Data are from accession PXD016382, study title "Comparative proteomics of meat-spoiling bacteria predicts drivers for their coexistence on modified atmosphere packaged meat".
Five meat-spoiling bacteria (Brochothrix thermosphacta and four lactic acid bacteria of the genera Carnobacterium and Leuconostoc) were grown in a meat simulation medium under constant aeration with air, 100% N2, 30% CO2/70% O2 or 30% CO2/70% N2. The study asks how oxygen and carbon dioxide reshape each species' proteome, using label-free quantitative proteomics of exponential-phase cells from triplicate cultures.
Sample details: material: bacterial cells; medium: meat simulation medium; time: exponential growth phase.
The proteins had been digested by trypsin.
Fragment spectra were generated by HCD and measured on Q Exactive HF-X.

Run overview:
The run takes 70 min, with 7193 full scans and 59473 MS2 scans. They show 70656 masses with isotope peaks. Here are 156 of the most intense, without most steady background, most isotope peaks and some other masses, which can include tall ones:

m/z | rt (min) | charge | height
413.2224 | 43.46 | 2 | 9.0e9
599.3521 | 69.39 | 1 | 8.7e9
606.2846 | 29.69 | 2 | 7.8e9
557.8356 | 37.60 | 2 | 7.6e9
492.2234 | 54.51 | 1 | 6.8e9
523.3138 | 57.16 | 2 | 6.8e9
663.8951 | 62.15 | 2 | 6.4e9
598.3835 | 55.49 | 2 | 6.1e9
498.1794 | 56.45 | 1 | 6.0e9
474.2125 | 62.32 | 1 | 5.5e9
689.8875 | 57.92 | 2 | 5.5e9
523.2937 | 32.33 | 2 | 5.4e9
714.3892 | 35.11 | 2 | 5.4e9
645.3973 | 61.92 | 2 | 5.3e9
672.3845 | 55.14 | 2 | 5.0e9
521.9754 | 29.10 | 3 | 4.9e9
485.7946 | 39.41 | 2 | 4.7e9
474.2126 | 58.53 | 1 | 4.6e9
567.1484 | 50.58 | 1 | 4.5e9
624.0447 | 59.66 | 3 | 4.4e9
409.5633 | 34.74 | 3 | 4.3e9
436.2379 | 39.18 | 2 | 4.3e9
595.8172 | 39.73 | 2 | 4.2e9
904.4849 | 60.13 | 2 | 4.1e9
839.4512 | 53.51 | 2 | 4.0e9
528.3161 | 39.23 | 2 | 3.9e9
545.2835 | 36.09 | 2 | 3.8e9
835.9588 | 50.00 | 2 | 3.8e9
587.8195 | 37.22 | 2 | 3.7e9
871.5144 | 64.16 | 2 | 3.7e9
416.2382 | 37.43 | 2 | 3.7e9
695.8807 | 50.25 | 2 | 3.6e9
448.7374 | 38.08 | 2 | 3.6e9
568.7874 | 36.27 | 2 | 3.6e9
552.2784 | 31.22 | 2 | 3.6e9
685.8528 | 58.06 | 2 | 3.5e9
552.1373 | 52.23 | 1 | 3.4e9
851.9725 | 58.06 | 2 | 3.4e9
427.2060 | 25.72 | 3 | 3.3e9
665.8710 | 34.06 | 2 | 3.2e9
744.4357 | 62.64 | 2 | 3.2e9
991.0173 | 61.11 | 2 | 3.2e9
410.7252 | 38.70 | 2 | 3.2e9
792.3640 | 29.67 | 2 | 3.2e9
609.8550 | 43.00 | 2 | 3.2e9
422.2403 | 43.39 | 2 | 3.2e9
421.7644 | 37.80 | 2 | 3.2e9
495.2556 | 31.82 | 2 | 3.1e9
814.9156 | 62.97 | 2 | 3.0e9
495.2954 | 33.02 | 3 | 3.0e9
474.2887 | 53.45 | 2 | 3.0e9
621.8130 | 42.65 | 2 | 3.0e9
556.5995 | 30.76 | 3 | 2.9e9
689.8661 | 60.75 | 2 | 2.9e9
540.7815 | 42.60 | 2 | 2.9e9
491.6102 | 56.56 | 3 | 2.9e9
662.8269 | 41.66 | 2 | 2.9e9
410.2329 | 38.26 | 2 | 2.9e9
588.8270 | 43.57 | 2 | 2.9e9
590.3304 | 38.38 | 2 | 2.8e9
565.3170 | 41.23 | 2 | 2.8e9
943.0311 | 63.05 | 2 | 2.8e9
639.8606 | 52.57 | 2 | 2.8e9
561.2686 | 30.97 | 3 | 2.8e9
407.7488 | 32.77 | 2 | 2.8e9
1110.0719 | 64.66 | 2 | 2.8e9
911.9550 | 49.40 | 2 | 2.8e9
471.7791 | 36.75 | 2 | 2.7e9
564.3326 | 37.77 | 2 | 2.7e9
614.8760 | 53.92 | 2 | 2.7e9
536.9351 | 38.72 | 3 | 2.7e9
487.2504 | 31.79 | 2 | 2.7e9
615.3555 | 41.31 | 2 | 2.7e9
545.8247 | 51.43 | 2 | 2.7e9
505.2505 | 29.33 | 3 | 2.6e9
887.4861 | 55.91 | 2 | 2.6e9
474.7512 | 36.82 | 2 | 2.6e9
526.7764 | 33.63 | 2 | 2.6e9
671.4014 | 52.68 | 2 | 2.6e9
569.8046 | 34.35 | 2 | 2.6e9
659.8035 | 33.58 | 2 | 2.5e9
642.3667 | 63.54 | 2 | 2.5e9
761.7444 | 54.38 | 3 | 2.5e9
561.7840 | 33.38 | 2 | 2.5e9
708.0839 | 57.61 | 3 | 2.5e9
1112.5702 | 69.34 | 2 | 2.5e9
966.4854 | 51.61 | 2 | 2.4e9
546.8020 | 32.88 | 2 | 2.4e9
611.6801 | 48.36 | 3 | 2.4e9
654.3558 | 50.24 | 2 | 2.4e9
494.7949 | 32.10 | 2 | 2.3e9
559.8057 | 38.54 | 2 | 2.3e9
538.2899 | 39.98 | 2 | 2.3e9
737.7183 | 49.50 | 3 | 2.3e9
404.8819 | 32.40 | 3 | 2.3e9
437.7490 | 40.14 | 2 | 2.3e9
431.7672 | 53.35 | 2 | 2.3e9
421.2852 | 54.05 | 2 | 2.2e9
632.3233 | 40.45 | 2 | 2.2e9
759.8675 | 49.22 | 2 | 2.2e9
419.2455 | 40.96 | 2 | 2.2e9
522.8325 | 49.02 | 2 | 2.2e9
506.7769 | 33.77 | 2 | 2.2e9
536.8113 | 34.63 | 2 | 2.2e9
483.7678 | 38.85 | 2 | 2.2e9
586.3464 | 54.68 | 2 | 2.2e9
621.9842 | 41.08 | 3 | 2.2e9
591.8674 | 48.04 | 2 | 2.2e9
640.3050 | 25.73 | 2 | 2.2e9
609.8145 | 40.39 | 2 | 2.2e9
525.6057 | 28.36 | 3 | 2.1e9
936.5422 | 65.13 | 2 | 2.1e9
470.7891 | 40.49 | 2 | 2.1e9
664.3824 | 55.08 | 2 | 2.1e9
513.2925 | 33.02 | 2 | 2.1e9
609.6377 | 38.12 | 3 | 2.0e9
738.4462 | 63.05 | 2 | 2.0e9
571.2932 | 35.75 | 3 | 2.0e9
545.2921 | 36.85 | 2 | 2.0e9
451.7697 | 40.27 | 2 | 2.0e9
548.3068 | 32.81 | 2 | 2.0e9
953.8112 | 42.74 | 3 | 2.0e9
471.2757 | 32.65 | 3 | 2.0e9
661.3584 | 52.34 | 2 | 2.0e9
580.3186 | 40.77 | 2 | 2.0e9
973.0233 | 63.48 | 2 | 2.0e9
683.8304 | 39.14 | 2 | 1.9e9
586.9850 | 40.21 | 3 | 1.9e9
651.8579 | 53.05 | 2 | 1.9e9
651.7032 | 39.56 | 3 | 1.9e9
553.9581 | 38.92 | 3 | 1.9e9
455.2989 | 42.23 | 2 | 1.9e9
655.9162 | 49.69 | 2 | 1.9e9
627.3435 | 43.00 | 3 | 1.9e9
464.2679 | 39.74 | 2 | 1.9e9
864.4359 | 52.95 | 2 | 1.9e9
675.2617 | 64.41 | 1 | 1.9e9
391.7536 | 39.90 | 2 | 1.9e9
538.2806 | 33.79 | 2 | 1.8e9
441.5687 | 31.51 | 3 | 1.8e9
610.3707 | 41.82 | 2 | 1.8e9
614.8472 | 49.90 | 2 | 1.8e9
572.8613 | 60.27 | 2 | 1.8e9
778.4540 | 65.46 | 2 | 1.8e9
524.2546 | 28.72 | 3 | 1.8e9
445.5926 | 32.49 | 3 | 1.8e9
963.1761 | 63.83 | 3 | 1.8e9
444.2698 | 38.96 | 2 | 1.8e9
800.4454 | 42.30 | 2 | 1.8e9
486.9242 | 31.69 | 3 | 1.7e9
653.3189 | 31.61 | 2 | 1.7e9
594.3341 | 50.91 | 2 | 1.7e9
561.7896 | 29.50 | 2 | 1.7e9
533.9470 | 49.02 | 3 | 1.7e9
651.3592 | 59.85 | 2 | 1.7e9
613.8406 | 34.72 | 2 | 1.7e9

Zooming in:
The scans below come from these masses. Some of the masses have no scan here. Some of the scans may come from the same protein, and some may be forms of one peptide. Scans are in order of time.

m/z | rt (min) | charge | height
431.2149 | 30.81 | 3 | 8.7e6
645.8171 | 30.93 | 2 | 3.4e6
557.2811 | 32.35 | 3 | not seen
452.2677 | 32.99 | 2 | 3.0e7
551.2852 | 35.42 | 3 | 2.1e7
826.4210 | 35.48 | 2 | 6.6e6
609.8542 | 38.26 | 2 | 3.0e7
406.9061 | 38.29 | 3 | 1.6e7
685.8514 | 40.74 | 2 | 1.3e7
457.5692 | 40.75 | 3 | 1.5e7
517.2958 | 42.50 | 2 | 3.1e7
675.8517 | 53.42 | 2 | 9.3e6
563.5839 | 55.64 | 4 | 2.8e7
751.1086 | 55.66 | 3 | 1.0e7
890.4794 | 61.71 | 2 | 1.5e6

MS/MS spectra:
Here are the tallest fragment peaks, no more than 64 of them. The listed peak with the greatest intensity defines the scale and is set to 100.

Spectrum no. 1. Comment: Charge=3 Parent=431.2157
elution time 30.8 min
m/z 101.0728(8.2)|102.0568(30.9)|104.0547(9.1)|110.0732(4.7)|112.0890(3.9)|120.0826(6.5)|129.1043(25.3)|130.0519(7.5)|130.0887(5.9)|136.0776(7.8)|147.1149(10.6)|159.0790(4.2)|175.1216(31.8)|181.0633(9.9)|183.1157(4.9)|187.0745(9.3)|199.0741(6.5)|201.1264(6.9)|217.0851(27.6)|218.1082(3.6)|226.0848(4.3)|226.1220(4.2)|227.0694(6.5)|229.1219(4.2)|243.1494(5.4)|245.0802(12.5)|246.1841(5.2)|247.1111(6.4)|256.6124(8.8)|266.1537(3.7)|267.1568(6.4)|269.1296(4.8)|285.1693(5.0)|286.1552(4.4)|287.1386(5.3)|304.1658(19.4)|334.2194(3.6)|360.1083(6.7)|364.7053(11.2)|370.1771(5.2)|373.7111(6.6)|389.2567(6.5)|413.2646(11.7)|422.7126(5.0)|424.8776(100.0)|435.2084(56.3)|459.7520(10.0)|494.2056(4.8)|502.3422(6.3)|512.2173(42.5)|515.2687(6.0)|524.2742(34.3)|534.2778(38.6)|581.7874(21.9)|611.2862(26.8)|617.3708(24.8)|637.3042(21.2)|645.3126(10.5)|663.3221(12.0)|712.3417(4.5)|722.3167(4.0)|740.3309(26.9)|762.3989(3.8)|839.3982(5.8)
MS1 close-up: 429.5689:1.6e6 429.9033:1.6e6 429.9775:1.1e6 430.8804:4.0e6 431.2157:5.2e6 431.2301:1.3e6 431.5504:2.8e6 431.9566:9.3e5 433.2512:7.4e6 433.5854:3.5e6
Fragment assignments:
  101.0728 a1
  102.0568 E immonium
  104.0547 M immonium
  112.0890 R-NH3 immonium
  175.1216 y1
  201.1264 internal-VE-CO
  217.0851 internal-DE-CO
  218.1082 y3++
  226.0848 b2-H2O
  227.0694 b2-NH3
  229.1219 internal-VE
  245.0802 internal-DE
  256.6124 b4-NH3++
  286.1552 y2-H2O
  287.1386 y2-NH3
  304.1658 y2
  370.1771 b6-H2O++
  424.8776 precursor-H2O+++
  435.2084 y3
  459.7520 y7++
  512.2173 b4-NH3
  515.2687 y8-H2O++
  524.2742 y8++
  534.2778 y4
  581.7874 y9++
  611.2862 b5-NH3
  645.3126 y5-H2O
  663.3221 y5
  740.3309 b6-NH3
  762.3989 y6
  839.3982 b7-NH3
Likeliest peptide: QDERVEVMER at M+1 (98%)
Protein: TlyA family RNA methyltransferase (CKN69_12610, A0A7Z8G4D0)

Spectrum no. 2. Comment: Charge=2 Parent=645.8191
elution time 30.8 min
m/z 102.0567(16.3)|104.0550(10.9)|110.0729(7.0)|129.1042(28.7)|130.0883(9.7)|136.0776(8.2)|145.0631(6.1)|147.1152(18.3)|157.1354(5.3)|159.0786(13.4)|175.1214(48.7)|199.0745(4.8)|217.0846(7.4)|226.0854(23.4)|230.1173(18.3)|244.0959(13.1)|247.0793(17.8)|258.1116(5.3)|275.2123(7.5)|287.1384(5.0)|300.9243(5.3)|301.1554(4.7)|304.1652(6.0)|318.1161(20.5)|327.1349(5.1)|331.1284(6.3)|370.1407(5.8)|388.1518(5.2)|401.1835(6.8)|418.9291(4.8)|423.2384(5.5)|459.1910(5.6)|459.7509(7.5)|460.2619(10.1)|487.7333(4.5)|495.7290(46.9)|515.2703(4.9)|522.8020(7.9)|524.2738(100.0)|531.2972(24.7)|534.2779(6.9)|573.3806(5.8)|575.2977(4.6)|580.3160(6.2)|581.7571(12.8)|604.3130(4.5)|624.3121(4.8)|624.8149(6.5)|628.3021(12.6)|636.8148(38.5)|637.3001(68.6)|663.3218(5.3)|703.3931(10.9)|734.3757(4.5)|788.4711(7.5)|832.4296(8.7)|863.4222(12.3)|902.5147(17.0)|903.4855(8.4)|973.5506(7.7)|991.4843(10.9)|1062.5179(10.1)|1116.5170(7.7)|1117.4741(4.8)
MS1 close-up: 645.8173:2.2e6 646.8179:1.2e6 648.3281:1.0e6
Fragment assignments:
  102.0567 E immonium
  104.0550 M immonium
  175.1214 y1
  226.0854 b2-H2O
  244.0959 b2
  287.1384 y2-NH3
  304.1652 y2
  401.1835 internal-DER
  459.7509 y7++
  515.2703 y8-H2O++
  524.2738 y8++
  534.2779 y4
  636.8148 precursor-H2O++
  637.3001 precursor-NH3++
  663.3218 y5
  1116.5170 b9
Likeliest peptide: QDERVEVMER (99%)
Protein: TlyA family RNA methyltransferase (CKN69_12610, A0A7Z8G4D0)

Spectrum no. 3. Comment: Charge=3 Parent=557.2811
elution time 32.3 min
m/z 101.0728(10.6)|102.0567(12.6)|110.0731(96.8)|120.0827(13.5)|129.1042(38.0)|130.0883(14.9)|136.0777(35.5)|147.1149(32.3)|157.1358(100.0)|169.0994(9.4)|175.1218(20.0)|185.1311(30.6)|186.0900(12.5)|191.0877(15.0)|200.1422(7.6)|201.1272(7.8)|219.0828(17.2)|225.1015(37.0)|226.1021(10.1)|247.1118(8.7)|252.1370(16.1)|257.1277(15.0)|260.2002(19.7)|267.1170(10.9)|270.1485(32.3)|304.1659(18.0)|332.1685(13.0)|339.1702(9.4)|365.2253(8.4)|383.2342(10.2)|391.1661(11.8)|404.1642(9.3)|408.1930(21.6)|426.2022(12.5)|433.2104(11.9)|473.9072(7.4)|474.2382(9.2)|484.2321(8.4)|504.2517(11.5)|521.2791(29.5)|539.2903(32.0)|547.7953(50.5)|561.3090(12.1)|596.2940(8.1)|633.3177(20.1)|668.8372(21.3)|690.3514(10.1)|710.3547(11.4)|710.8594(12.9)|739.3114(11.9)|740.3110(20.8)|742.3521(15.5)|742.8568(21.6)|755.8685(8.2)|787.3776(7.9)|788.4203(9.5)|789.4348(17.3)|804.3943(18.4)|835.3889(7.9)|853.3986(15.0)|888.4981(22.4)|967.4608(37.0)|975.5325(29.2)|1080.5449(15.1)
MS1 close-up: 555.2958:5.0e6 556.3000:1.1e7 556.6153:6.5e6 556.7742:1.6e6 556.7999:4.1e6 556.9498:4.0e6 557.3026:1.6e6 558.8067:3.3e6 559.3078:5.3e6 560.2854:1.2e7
Fragment assignments:
  101.0728 Q immonium
  102.0567 E immonium
  136.0777 Y immonium
  157.1358 a2
  175.1218 y1
  185.1311 b2
  257.1277 internal-AGQ
  304.1659 y2
  332.1685 b3
  404.1642 internal-M(+15.99)AGQ
  433.2104 y3
  484.2321 y7++
  561.3090 y4
  596.2940 y9-NH3++
  633.3177 y10++
  668.8372 y11++
  690.3514 y5
  710.3547 y12-CH4SO++
  710.8594 y12-CH4SO++ isotope
  742.3521 y12++
  742.8568 y12++ isotope
  804.3943 y6
  967.4608 y7
  1080.5449 y8
Likeliest peptide: AIM(+15.99)AGQIYNEKEER at M+2 (99%)
Protein: TlyA family RNA methyltransferase (CKN69_12610, A0A7Z8G4D0)

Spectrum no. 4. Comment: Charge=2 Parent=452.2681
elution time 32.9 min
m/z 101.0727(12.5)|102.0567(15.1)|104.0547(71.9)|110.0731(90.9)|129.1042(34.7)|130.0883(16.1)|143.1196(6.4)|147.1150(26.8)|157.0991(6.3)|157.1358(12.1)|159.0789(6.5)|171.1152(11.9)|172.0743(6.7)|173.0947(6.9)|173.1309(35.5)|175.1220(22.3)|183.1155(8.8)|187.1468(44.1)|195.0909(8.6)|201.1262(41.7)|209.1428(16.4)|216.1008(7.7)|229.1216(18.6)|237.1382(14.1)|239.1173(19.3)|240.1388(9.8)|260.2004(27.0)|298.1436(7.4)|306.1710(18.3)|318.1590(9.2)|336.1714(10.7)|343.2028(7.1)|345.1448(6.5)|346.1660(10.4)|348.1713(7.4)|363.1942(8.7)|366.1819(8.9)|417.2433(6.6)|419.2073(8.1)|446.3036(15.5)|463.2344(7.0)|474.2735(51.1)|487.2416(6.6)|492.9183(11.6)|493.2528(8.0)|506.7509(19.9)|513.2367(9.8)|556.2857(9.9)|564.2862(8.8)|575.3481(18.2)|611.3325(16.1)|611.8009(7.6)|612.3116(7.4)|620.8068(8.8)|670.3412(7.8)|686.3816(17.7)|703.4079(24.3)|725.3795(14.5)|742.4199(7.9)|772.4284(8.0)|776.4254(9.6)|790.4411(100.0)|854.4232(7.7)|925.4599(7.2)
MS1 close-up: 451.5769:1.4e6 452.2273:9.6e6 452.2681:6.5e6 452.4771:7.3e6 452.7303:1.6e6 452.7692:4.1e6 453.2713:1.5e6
Fragment assignments:
  101.0727 Q immonium
  102.0567 E immonium
  129.1042 y1-H2O
  130.0883 y1-NH3
  147.1150 y1
  173.1309 a2
  183.1155 b2-H2O
  201.1262 b2
  260.2004 y2
  343.2028 y6-H2O++
  345.1448 internal-SQE
  446.3036 y4
  575.3481 y5
  686.3816 y6-NH3
  703.4079 y6
  772.4284 y7-H2O
  790.4411 y7
Likeliest peptide: ISQESVLK (99%)
Protein: TlyA family RNA methyltransferase (CKN69_12610, A0A7Z8G4D0)
Further peaks fit a co-eluting peptide: MPTHVEVSAENHGLER, 4+, precursor 452.23. Ions: y1 175.1220, y4 474.2735, y5 611.3325, y6 725.3795, y7 854.4232, y8 925.4599

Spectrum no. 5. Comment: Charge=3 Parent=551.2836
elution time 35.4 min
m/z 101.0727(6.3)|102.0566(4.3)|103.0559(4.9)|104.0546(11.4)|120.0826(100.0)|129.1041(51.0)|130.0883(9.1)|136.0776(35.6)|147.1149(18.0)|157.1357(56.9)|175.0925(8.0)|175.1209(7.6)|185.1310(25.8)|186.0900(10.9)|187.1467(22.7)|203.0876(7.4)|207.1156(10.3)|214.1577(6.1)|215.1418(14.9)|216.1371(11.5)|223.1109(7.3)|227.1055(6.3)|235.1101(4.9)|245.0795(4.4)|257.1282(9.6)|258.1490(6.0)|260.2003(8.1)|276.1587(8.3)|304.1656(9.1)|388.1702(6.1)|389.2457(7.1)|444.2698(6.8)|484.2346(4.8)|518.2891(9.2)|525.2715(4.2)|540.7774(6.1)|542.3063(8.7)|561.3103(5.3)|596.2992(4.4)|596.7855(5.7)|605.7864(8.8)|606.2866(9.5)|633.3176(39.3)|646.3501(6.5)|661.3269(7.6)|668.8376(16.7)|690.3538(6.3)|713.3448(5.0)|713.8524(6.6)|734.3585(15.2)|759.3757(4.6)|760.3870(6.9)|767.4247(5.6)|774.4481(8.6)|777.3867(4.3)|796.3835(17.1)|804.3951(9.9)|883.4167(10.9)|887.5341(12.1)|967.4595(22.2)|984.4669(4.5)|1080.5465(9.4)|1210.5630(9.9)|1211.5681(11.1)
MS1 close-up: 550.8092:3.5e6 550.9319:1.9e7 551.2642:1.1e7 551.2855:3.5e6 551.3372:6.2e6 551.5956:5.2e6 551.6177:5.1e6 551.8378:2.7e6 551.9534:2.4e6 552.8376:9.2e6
Fragment assignments:
  101.0727 Q immonium
  102.0566 E immonium
  104.0546 M immonium
  136.0776 Y immonium
  157.1357 a2
  175.1209 y1
  185.1310 b2
  257.1282 internal-AGQ
  304.1656 y2
  388.1702 internal-MAGQ
  484.2346 y7++
  540.7774 y8++
  561.3103 y4
  596.2992 y9-NH3++
  633.3176 y10++
  668.8376 y11++
  690.3538 y5
  734.3585 y12++
  804.3951 y6
  967.4595 y7
  1080.5465 y8
Likeliest peptide: AIMAGQIYNEKEER (99%)
Protein: TlyA family RNA methyltransferase (CKN69_12610, A0A7Z8G4D0)
Further peaks fit a co-eluting peptide: TIIKDAAELK, 2+, precursor 551.34. Ions: y1 147.1149, b2 215.1418, y2 260.2003, y3 389.2457, y6 646.3501, y7 774.4481, y8 887.5341

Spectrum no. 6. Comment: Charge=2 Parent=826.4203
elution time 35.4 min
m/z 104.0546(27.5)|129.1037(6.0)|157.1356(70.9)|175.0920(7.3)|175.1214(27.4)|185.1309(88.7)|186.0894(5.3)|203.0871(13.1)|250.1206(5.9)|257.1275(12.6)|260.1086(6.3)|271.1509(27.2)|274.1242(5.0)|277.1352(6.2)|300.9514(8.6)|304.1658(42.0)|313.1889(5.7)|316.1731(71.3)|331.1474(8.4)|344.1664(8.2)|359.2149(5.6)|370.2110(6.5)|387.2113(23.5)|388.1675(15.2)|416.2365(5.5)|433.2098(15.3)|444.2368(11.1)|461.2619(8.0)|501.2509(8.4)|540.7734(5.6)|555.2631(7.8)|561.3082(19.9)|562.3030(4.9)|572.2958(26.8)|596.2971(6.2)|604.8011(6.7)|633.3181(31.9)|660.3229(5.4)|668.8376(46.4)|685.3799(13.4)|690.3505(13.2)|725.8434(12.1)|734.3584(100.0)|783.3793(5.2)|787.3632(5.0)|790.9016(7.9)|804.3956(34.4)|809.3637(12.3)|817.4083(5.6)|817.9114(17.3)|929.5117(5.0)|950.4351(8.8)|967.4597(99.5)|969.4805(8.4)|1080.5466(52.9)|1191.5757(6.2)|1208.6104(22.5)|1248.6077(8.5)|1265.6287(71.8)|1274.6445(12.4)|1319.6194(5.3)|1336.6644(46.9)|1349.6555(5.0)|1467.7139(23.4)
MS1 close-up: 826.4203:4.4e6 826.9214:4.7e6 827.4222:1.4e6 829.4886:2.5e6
The same neutral mass as scan 5, in a different charge state and at about the same time. The peaks in common include scan 5's y5, y6, y7, y8, y8++, y10++, y11++ and y12++.
Fragment assignments:
  104.0546 M immonium
  157.1356 a2
  175.0920 internal-MA-CO
  175.1214 y1
  185.1309 b2
  186.0894 internal-GQ
  203.0871 internal-MA
  257.1275 internal-AGQ
  260.1086 internal-MAG
  304.1658 y2
  316.1731 b3
  359.2149 a4
  370.2110 internal-AGQI
  387.2113 b4
  388.1675 internal-MAGQ
  416.2365 a5
  433.2098 y3
  444.2368 b5
  540.7734 y8++
  555.2631 b6-NH3
  561.3082 y4
  572.2958 b6
  596.2971 y9-NH3++
  604.8011 y9++
  633.3181 y10++
  660.3229 y11-NH3++
  668.8376 y11++
  685.3799 b7
  690.3505 y5
  725.8434 y12-NH3++
  734.3584 y12++
  787.3632 y6-NH3
  790.9016 y13++
  804.3956 y6
  817.4083 precursor-H2O++
  817.9114 precursor-NH3++
  950.4351 y7-NH3
  967.4597 y7
  1080.5466 y8
  1191.5757 y9-NH3
  1208.6104 y9
  1248.6077 y10-NH3
  1265.6287 y10
  1336.6644 y11
  1467.7139 y12
Likeliest peptide: AIMAGQIYNEKEER (99%)
Protein: TlyA family RNA methyltransferase (CKN69_12610, A0A7Z8G4D0)

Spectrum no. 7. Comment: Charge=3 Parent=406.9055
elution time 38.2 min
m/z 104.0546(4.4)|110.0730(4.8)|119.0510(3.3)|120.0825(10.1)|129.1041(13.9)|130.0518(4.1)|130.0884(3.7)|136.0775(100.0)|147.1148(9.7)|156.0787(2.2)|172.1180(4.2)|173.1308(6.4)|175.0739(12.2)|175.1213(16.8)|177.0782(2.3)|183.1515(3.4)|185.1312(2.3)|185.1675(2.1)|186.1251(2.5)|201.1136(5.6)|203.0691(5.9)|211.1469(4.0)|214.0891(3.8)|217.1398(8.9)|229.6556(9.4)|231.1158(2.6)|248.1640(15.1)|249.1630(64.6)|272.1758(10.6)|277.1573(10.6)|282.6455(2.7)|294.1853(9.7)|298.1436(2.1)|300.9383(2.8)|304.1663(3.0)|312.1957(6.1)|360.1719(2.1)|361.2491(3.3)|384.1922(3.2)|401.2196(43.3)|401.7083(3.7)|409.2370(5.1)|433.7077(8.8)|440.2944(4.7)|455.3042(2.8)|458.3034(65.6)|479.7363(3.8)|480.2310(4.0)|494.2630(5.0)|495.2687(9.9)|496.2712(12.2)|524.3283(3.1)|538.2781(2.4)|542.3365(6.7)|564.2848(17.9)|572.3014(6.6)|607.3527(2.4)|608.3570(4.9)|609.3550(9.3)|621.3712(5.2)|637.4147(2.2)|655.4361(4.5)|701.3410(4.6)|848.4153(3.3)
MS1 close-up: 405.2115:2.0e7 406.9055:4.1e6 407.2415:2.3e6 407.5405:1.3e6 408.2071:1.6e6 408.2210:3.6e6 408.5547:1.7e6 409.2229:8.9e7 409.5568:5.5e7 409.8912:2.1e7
Fragment assignments:
  136.0775 Y immonium
  175.1213 y1
  186.1251 b2
  201.1136 y3++
  282.6455 y4++
  304.1663 y2
  384.1922 y3-NH3
  401.2196 y3
  455.3042 b5
  524.3283 b6-H2O
  542.3365 b6
  564.2848 y4
  637.4147 b7-H2O
Likeliest peptide: GKLGVSIYPER (99%)
Protein: DUF871 domain-containing protein (CKN69_07580, A0A7Z8G538)
Further peaks fit a co-eluting peptide: MIQFYEHPR, 3+, precursor 407.54. Ions: y2 272.1758, y3 409.2370, y4 538.2781, y5 701.3410, y6 848.4153

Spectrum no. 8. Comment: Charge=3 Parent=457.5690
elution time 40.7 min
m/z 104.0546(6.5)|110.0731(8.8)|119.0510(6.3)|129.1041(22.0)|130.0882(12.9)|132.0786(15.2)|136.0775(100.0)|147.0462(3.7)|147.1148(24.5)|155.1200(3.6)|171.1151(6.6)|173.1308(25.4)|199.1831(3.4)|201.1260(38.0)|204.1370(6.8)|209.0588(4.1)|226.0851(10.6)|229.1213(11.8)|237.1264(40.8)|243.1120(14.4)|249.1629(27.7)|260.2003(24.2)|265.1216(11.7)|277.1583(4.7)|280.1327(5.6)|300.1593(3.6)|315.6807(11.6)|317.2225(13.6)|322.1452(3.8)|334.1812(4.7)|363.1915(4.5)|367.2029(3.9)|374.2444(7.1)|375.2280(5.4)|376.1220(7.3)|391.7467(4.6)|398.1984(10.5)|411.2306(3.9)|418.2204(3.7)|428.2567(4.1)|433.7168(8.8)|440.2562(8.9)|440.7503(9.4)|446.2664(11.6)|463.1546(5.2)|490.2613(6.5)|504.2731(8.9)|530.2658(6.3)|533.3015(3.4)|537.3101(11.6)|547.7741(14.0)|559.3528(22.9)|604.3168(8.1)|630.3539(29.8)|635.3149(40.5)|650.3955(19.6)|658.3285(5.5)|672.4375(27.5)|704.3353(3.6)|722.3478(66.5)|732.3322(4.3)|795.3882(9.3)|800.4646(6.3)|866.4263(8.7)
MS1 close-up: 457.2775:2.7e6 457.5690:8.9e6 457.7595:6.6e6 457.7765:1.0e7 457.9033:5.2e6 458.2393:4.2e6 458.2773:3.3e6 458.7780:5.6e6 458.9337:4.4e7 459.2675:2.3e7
Fragment assignments:
  110.0731 H immonium
  129.1041 y1-H2O
  130.0882 y1-NH3
  136.0775 Y immonium
  147.1148 y1
  249.1629 a2
  277.1583 b2
  300.1593 internal-DLA
  367.2029 y3
  398.1984 y6++
  433.7168 y7++
  490.2613 y8++
  530.2658 y4
  547.7741 y9++
  604.3168 y10++
  658.3285 y5
  795.3882 y6
  866.4263 y7
Likeliest peptide: YLDLAHQYGYK (99%)
Protein: DUF871 domain-containing protein (CKN69_07580, A0A7Z8G538)
Further peaks fit a co-eluting peptide: LGLPAVSEK, 2+, precursor 457.28. Ions: b2 171.1151, y3 363.1915, y5 533.3015, y6 630.3539, y8 800.4646

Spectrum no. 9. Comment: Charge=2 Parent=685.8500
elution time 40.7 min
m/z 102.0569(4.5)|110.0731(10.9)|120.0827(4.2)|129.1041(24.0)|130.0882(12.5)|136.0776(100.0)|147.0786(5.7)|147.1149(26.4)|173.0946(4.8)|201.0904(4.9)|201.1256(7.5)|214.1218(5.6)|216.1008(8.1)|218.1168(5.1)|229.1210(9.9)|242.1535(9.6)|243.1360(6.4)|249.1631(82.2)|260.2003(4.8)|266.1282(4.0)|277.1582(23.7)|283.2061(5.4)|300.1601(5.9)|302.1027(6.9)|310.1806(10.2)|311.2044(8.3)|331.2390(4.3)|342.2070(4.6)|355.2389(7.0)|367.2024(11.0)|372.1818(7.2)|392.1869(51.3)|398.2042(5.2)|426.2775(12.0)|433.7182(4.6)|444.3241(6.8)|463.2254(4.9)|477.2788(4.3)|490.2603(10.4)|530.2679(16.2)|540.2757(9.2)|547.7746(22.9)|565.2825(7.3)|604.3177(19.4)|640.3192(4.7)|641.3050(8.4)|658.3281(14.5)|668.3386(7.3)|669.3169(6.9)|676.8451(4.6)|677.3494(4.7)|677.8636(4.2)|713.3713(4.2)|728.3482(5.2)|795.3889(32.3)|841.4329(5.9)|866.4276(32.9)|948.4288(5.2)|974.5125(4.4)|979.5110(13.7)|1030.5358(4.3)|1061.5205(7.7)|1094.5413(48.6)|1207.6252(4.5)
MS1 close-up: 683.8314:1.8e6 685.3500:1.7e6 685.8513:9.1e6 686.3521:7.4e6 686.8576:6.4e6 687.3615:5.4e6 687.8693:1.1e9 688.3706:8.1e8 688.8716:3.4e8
The same neutral mass as scan 8, at another charge and at about the same time. The peaks in common include that scan's y4, y5, y6, y7, y7++, y8++, y9++ and y10++.
Fragment assignments:
  110.0731 H immonium
  129.1041 y1-H2O
  130.0882 y1-NH3
  136.0776 Y immonium
  147.1149 y1
  201.1256 internal-LD-CO
  229.1210 internal-LD
  249.1631 a2
  266.1282 internal-HQ
  277.1582 b2
  300.1601 internal-DLA
  310.1806 y2
  342.2070 internal-LDL
  367.2024 y3
  392.1869 b3
  433.7182 y7++
  490.2603 y8++
  530.2679 y4
  547.7746 y9++
  604.3177 y10++
  641.3050 y5-NH3
  658.3281 y5
  676.8451 precursor-H2O++
  677.3494 precursor-H2O++ isotope
  713.3713 b6
  795.3889 y6
  841.4329 b7
  866.4276 y7
  979.5110 y8
  1061.5205 b9
  1094.5413 y9
  1207.6252 y10
Likeliest peptide: YLDLAHQYGYK (99%)
Protein: DUF871 domain-containing protein (CKN69_07580, A0A7Z8G538)

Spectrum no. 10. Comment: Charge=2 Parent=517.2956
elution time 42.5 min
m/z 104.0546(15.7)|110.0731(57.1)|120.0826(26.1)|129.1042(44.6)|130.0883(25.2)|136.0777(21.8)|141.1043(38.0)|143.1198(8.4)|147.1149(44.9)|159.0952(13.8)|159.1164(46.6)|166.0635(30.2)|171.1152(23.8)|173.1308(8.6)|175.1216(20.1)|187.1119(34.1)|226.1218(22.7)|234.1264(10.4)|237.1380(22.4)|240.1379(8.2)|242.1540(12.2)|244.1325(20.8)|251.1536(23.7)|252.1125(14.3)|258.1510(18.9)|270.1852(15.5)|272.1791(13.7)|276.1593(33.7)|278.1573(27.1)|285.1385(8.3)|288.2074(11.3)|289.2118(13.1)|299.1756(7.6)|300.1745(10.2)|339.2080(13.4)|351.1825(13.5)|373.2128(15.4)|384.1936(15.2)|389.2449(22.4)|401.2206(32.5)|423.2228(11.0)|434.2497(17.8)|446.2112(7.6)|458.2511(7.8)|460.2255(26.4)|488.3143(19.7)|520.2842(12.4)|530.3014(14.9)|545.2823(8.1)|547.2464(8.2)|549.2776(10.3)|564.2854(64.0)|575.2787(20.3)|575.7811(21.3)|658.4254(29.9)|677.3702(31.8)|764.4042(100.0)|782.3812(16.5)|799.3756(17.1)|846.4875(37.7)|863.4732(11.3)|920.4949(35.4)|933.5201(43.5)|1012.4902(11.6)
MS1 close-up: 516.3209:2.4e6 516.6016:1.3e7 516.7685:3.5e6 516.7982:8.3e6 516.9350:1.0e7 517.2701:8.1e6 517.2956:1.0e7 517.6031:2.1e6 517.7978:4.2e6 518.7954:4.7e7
Compared with scan 7, this peptide measures about 185.12 Da lighter. Recurring here: scan 7's y1, y3 and y4. Shifted by that mass: scan 7's b5 to 270.1852 (b3 here).
Fragment assignments:
  136.0777 Y immonium
  143.1198 a2
  171.1152 b2
  175.1216 y1
  226.1218 internal-GVS-H2O
  244.1325 internal-GVS
  270.1852 b3
  339.2080 b4-H2O
  384.1936 y3-NH3
  401.2206 y3
  564.2854 y4
  677.3702 y5
  764.4042 y6
  863.4732 y7
  920.4949 y8
Likeliest peptide: LGVSIYPER (99%)
Protein: DUF871 domain-containing protein (CKN69_07580, A0A7Z8G538)
Further peaks fit a co-eluting peptide: IWVHNVSYDGVMK, 3+, precursor 516.60. Ions: y1 147.1149, y2 278.1573, b2 300.1745, y4 434.2497, y5 549.2776, y7 799.3756, y9 1012.4902

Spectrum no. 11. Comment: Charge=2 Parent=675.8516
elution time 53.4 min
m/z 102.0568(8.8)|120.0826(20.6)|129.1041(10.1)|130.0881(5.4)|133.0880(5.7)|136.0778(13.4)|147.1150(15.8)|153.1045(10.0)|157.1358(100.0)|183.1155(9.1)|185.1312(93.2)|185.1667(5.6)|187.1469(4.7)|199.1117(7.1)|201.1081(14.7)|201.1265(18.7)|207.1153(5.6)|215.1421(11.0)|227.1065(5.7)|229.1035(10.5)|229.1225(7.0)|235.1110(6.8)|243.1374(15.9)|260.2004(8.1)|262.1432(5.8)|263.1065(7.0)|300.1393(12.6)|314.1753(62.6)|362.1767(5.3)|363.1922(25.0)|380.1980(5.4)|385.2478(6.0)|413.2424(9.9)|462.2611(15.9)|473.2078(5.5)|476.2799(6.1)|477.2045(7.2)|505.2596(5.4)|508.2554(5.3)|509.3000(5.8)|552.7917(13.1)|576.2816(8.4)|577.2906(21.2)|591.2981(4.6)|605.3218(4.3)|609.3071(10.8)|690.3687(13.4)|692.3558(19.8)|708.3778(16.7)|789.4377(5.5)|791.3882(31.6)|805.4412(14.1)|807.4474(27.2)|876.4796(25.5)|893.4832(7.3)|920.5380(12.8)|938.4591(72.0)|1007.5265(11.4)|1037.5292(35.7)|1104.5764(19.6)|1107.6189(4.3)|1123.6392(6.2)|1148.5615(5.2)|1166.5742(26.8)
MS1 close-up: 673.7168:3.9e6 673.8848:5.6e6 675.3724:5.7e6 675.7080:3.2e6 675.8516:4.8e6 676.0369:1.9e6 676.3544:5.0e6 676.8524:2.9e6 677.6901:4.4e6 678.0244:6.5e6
Fragment assignments:
  102.0568 E immonium
  120.0826 F immonium
  129.1041 y1-H2O
  130.0881 y1-NH3
  147.1150 y1
  157.1358 a2
  183.1155 internal-VT-H2O
  185.1312 b2
  201.1265 internal-VT
  229.1225 internal-EV
  235.1110 internal-FD-CO
  262.1432 y2
  263.1065 internal-FD
  314.1753 b3
  362.1767 internal-VFD
  363.1922 y3
  385.2478 a4
  413.2424 b4
  462.2611 y4
  477.2045 internal-FDVD
  577.2906 y5
  791.3882 y7
  938.4591 y8
  1037.5292 y9
  1148.5615 y10-H2O
  1166.5742 y10
Likeliest peptide: ALEVFDVDVTDK (99%)
Protein: TlyA family RNA methyltransferase (CKN69_12610, A0A7Z8G4D0)
Further peaks fit a co-eluting peptide: EIHQTVVLPMALSESEIK, 3+, precursor 675.38. Ions: b2 243.1374, y2 260.2004, b3 380.1980, y4 476.2799, b4 508.2554, y5 605.3218, b5 609.3071, y6 692.3558, b6 708.3778, y7 805.4412, b7 807.4474, y8 876.4796, b8 920.5380, y9 1007.5265, y10 1104.5764

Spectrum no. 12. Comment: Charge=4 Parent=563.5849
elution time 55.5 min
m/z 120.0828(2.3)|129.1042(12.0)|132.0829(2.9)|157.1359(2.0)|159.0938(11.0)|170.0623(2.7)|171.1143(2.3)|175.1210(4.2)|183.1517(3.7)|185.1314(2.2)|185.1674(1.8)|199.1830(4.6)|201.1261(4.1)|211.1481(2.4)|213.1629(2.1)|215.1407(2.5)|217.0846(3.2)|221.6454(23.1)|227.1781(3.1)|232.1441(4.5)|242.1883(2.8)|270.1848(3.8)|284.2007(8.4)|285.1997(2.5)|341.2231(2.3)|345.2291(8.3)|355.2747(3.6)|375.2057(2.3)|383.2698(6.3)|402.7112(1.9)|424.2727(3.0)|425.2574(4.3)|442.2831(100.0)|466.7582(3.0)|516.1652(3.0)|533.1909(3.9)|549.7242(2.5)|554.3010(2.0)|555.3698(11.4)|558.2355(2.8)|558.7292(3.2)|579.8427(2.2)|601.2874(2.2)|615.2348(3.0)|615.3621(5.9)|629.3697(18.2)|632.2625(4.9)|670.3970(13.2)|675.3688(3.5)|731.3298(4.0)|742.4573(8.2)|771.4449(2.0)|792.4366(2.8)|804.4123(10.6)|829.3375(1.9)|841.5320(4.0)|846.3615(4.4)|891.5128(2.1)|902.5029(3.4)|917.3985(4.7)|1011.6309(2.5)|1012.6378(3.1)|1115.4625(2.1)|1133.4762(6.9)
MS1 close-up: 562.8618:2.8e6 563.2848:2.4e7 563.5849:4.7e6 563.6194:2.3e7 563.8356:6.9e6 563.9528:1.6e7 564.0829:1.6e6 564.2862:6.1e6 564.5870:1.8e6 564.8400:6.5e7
Fragment assignments:
  120.0828 F immonium
  175.1210 y1
  215.1407 a2
  232.1441 y2
  402.7112 y7++
  466.7582 y8++
  579.8427 y10++
  615.3621 y11++
  670.3970 y19+++
  792.4366 b8-H2O
  804.4123 y7
  891.5128 b9-H2O
Likeliest peptide: EILKPGGDVLALIKPQFEAGR (90%)
Protein: TlyA family RNA methyltransferase (CKN69_12610, A0A7Z8G4D0)

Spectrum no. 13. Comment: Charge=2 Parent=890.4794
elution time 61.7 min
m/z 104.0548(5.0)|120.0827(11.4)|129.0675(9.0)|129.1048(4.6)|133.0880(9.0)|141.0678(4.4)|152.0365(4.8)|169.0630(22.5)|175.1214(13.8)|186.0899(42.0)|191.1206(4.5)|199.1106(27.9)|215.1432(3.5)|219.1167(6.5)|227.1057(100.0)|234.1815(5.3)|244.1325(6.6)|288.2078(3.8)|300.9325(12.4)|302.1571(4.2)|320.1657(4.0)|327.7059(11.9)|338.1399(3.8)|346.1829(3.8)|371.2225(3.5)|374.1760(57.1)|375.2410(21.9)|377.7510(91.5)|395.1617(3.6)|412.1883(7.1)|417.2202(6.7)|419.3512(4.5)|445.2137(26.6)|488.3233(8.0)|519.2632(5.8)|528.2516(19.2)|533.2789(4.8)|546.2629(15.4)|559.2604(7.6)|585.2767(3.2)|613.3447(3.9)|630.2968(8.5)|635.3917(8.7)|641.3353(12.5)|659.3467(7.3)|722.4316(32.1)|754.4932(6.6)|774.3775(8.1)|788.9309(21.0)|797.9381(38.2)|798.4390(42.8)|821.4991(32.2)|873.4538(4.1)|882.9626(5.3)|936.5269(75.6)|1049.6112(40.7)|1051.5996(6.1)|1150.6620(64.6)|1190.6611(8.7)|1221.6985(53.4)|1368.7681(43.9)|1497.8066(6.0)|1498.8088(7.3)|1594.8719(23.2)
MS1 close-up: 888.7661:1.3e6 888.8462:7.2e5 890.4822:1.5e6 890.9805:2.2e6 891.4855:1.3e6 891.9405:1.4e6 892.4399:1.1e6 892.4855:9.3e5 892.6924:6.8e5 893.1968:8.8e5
Fragment assignments:
  120.0827 F immonium
  169.0630 b2-NH3
  175.1214 y1
  186.0899 b2
  191.1206 internal-FA-CO
  199.1106 internal-PE-CO
  215.1432 internal-TI
  219.1167 internal-FA
  227.1057 internal-PE
  288.2078 y2
  320.1657 internal-FAT
  374.1760 internal-PEF
  375.2410 y3
  395.1617 b4-NH3
  412.1883 b4
  445.2137 internal-PEFA
  488.3233 y4
  546.2629 internal-PEFAT
  559.2604 b5
  630.2968 b6
  635.3917 y5
  659.3467 internal-PEFATI
  722.4316 y6
  788.9309 y14-H2O++
  797.9381 y14++
  798.4390 y14++ isotope
  821.4991 y7
  936.5269 y8
  1049.6112 y9
  1150.6620 y10
  1221.6985 y11
  1368.7681 y12
  1497.8066 y13
  1498.8088 y13 isotope
  1594.8719 y14
Likeliest peptide: GQPEFATIDVSFISLR (99%)
Protein: TlyA family RNA methyltransferase (CKN69_12610, A0A7Z8G4D0)

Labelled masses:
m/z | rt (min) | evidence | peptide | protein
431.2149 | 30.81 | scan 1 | QDERVEVMER at M+1 | TlyA family RNA methyltransferase (A0A7Z8G4D0)
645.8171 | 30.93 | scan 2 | QDERVEVMER | TlyA family RNA methyltransferase (A0A7Z8G4D0)
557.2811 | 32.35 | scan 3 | AIM(+15.99)AGQIYNEKEER at M+2 | TlyA family RNA methyltransferase (A0A7Z8G4D0)
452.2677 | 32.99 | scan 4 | ISQESVLK | TlyA family RNA methyltransferase (A0A7Z8G4D0)
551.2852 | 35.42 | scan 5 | AIMAGQIYNEKEER | TlyA family RNA methyltransferase (A0A7Z8G4D0)
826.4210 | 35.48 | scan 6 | AIMAGQIYNEKEER | TlyA family RNA methyltransferase (A0A7Z8G4D0)
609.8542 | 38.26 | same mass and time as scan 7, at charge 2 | GKLGVSIYPER | DUF871 domain-containing protein (A0A7Z8G538)
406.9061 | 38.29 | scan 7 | GKLGVSIYPER | DUF871 domain-containing protein (A0A7Z8G538)
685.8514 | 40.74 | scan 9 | YLDLAHQYGYK | DUF871 domain-containing protein (A0A7Z8G538)
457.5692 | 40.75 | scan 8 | YLDLAHQYGYK | DUF871 domain-containing protein (A0A7Z8G538)
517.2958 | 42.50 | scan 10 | LGVSIYPER | DUF871 domain-containing protein (A0A7Z8G538)
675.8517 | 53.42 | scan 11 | ALEVFDVDVTDK | TlyA family RNA methyltransferase (A0A7Z8G4D0)
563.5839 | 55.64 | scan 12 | EILKPGGDVLALIKPQFEAGR | TlyA family RNA methyltransferase (A0A7Z8G4D0)
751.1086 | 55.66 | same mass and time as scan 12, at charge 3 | EILKPGGDVLALIKPQFEAGR | TlyA family RNA methyltransferase (A0A7Z8G4D0)
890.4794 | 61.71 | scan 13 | GQPEFATIDVSFISLR | TlyA family RNA methyltransferase (A0A7Z8G4D0)

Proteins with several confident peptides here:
- Scans 1, 2, 3, 4, 5, 6, 11, 12 and 13: 6 peptides of TlyA family RNA methyltransferase (CKN69_12610, A0A7Z8G4D0). These scans cover residues 25-38, 46-53, 72-83, 123-132, 146-161 and 169-189 of its 272 residues.
- Scans 7, 8, 9 and 10: 3 peptides of DUF871 domain-containing protein (CKN69_07580, A0A7Z8G538). These scans cover residues 2-12 and 21-31 of its 363 residues.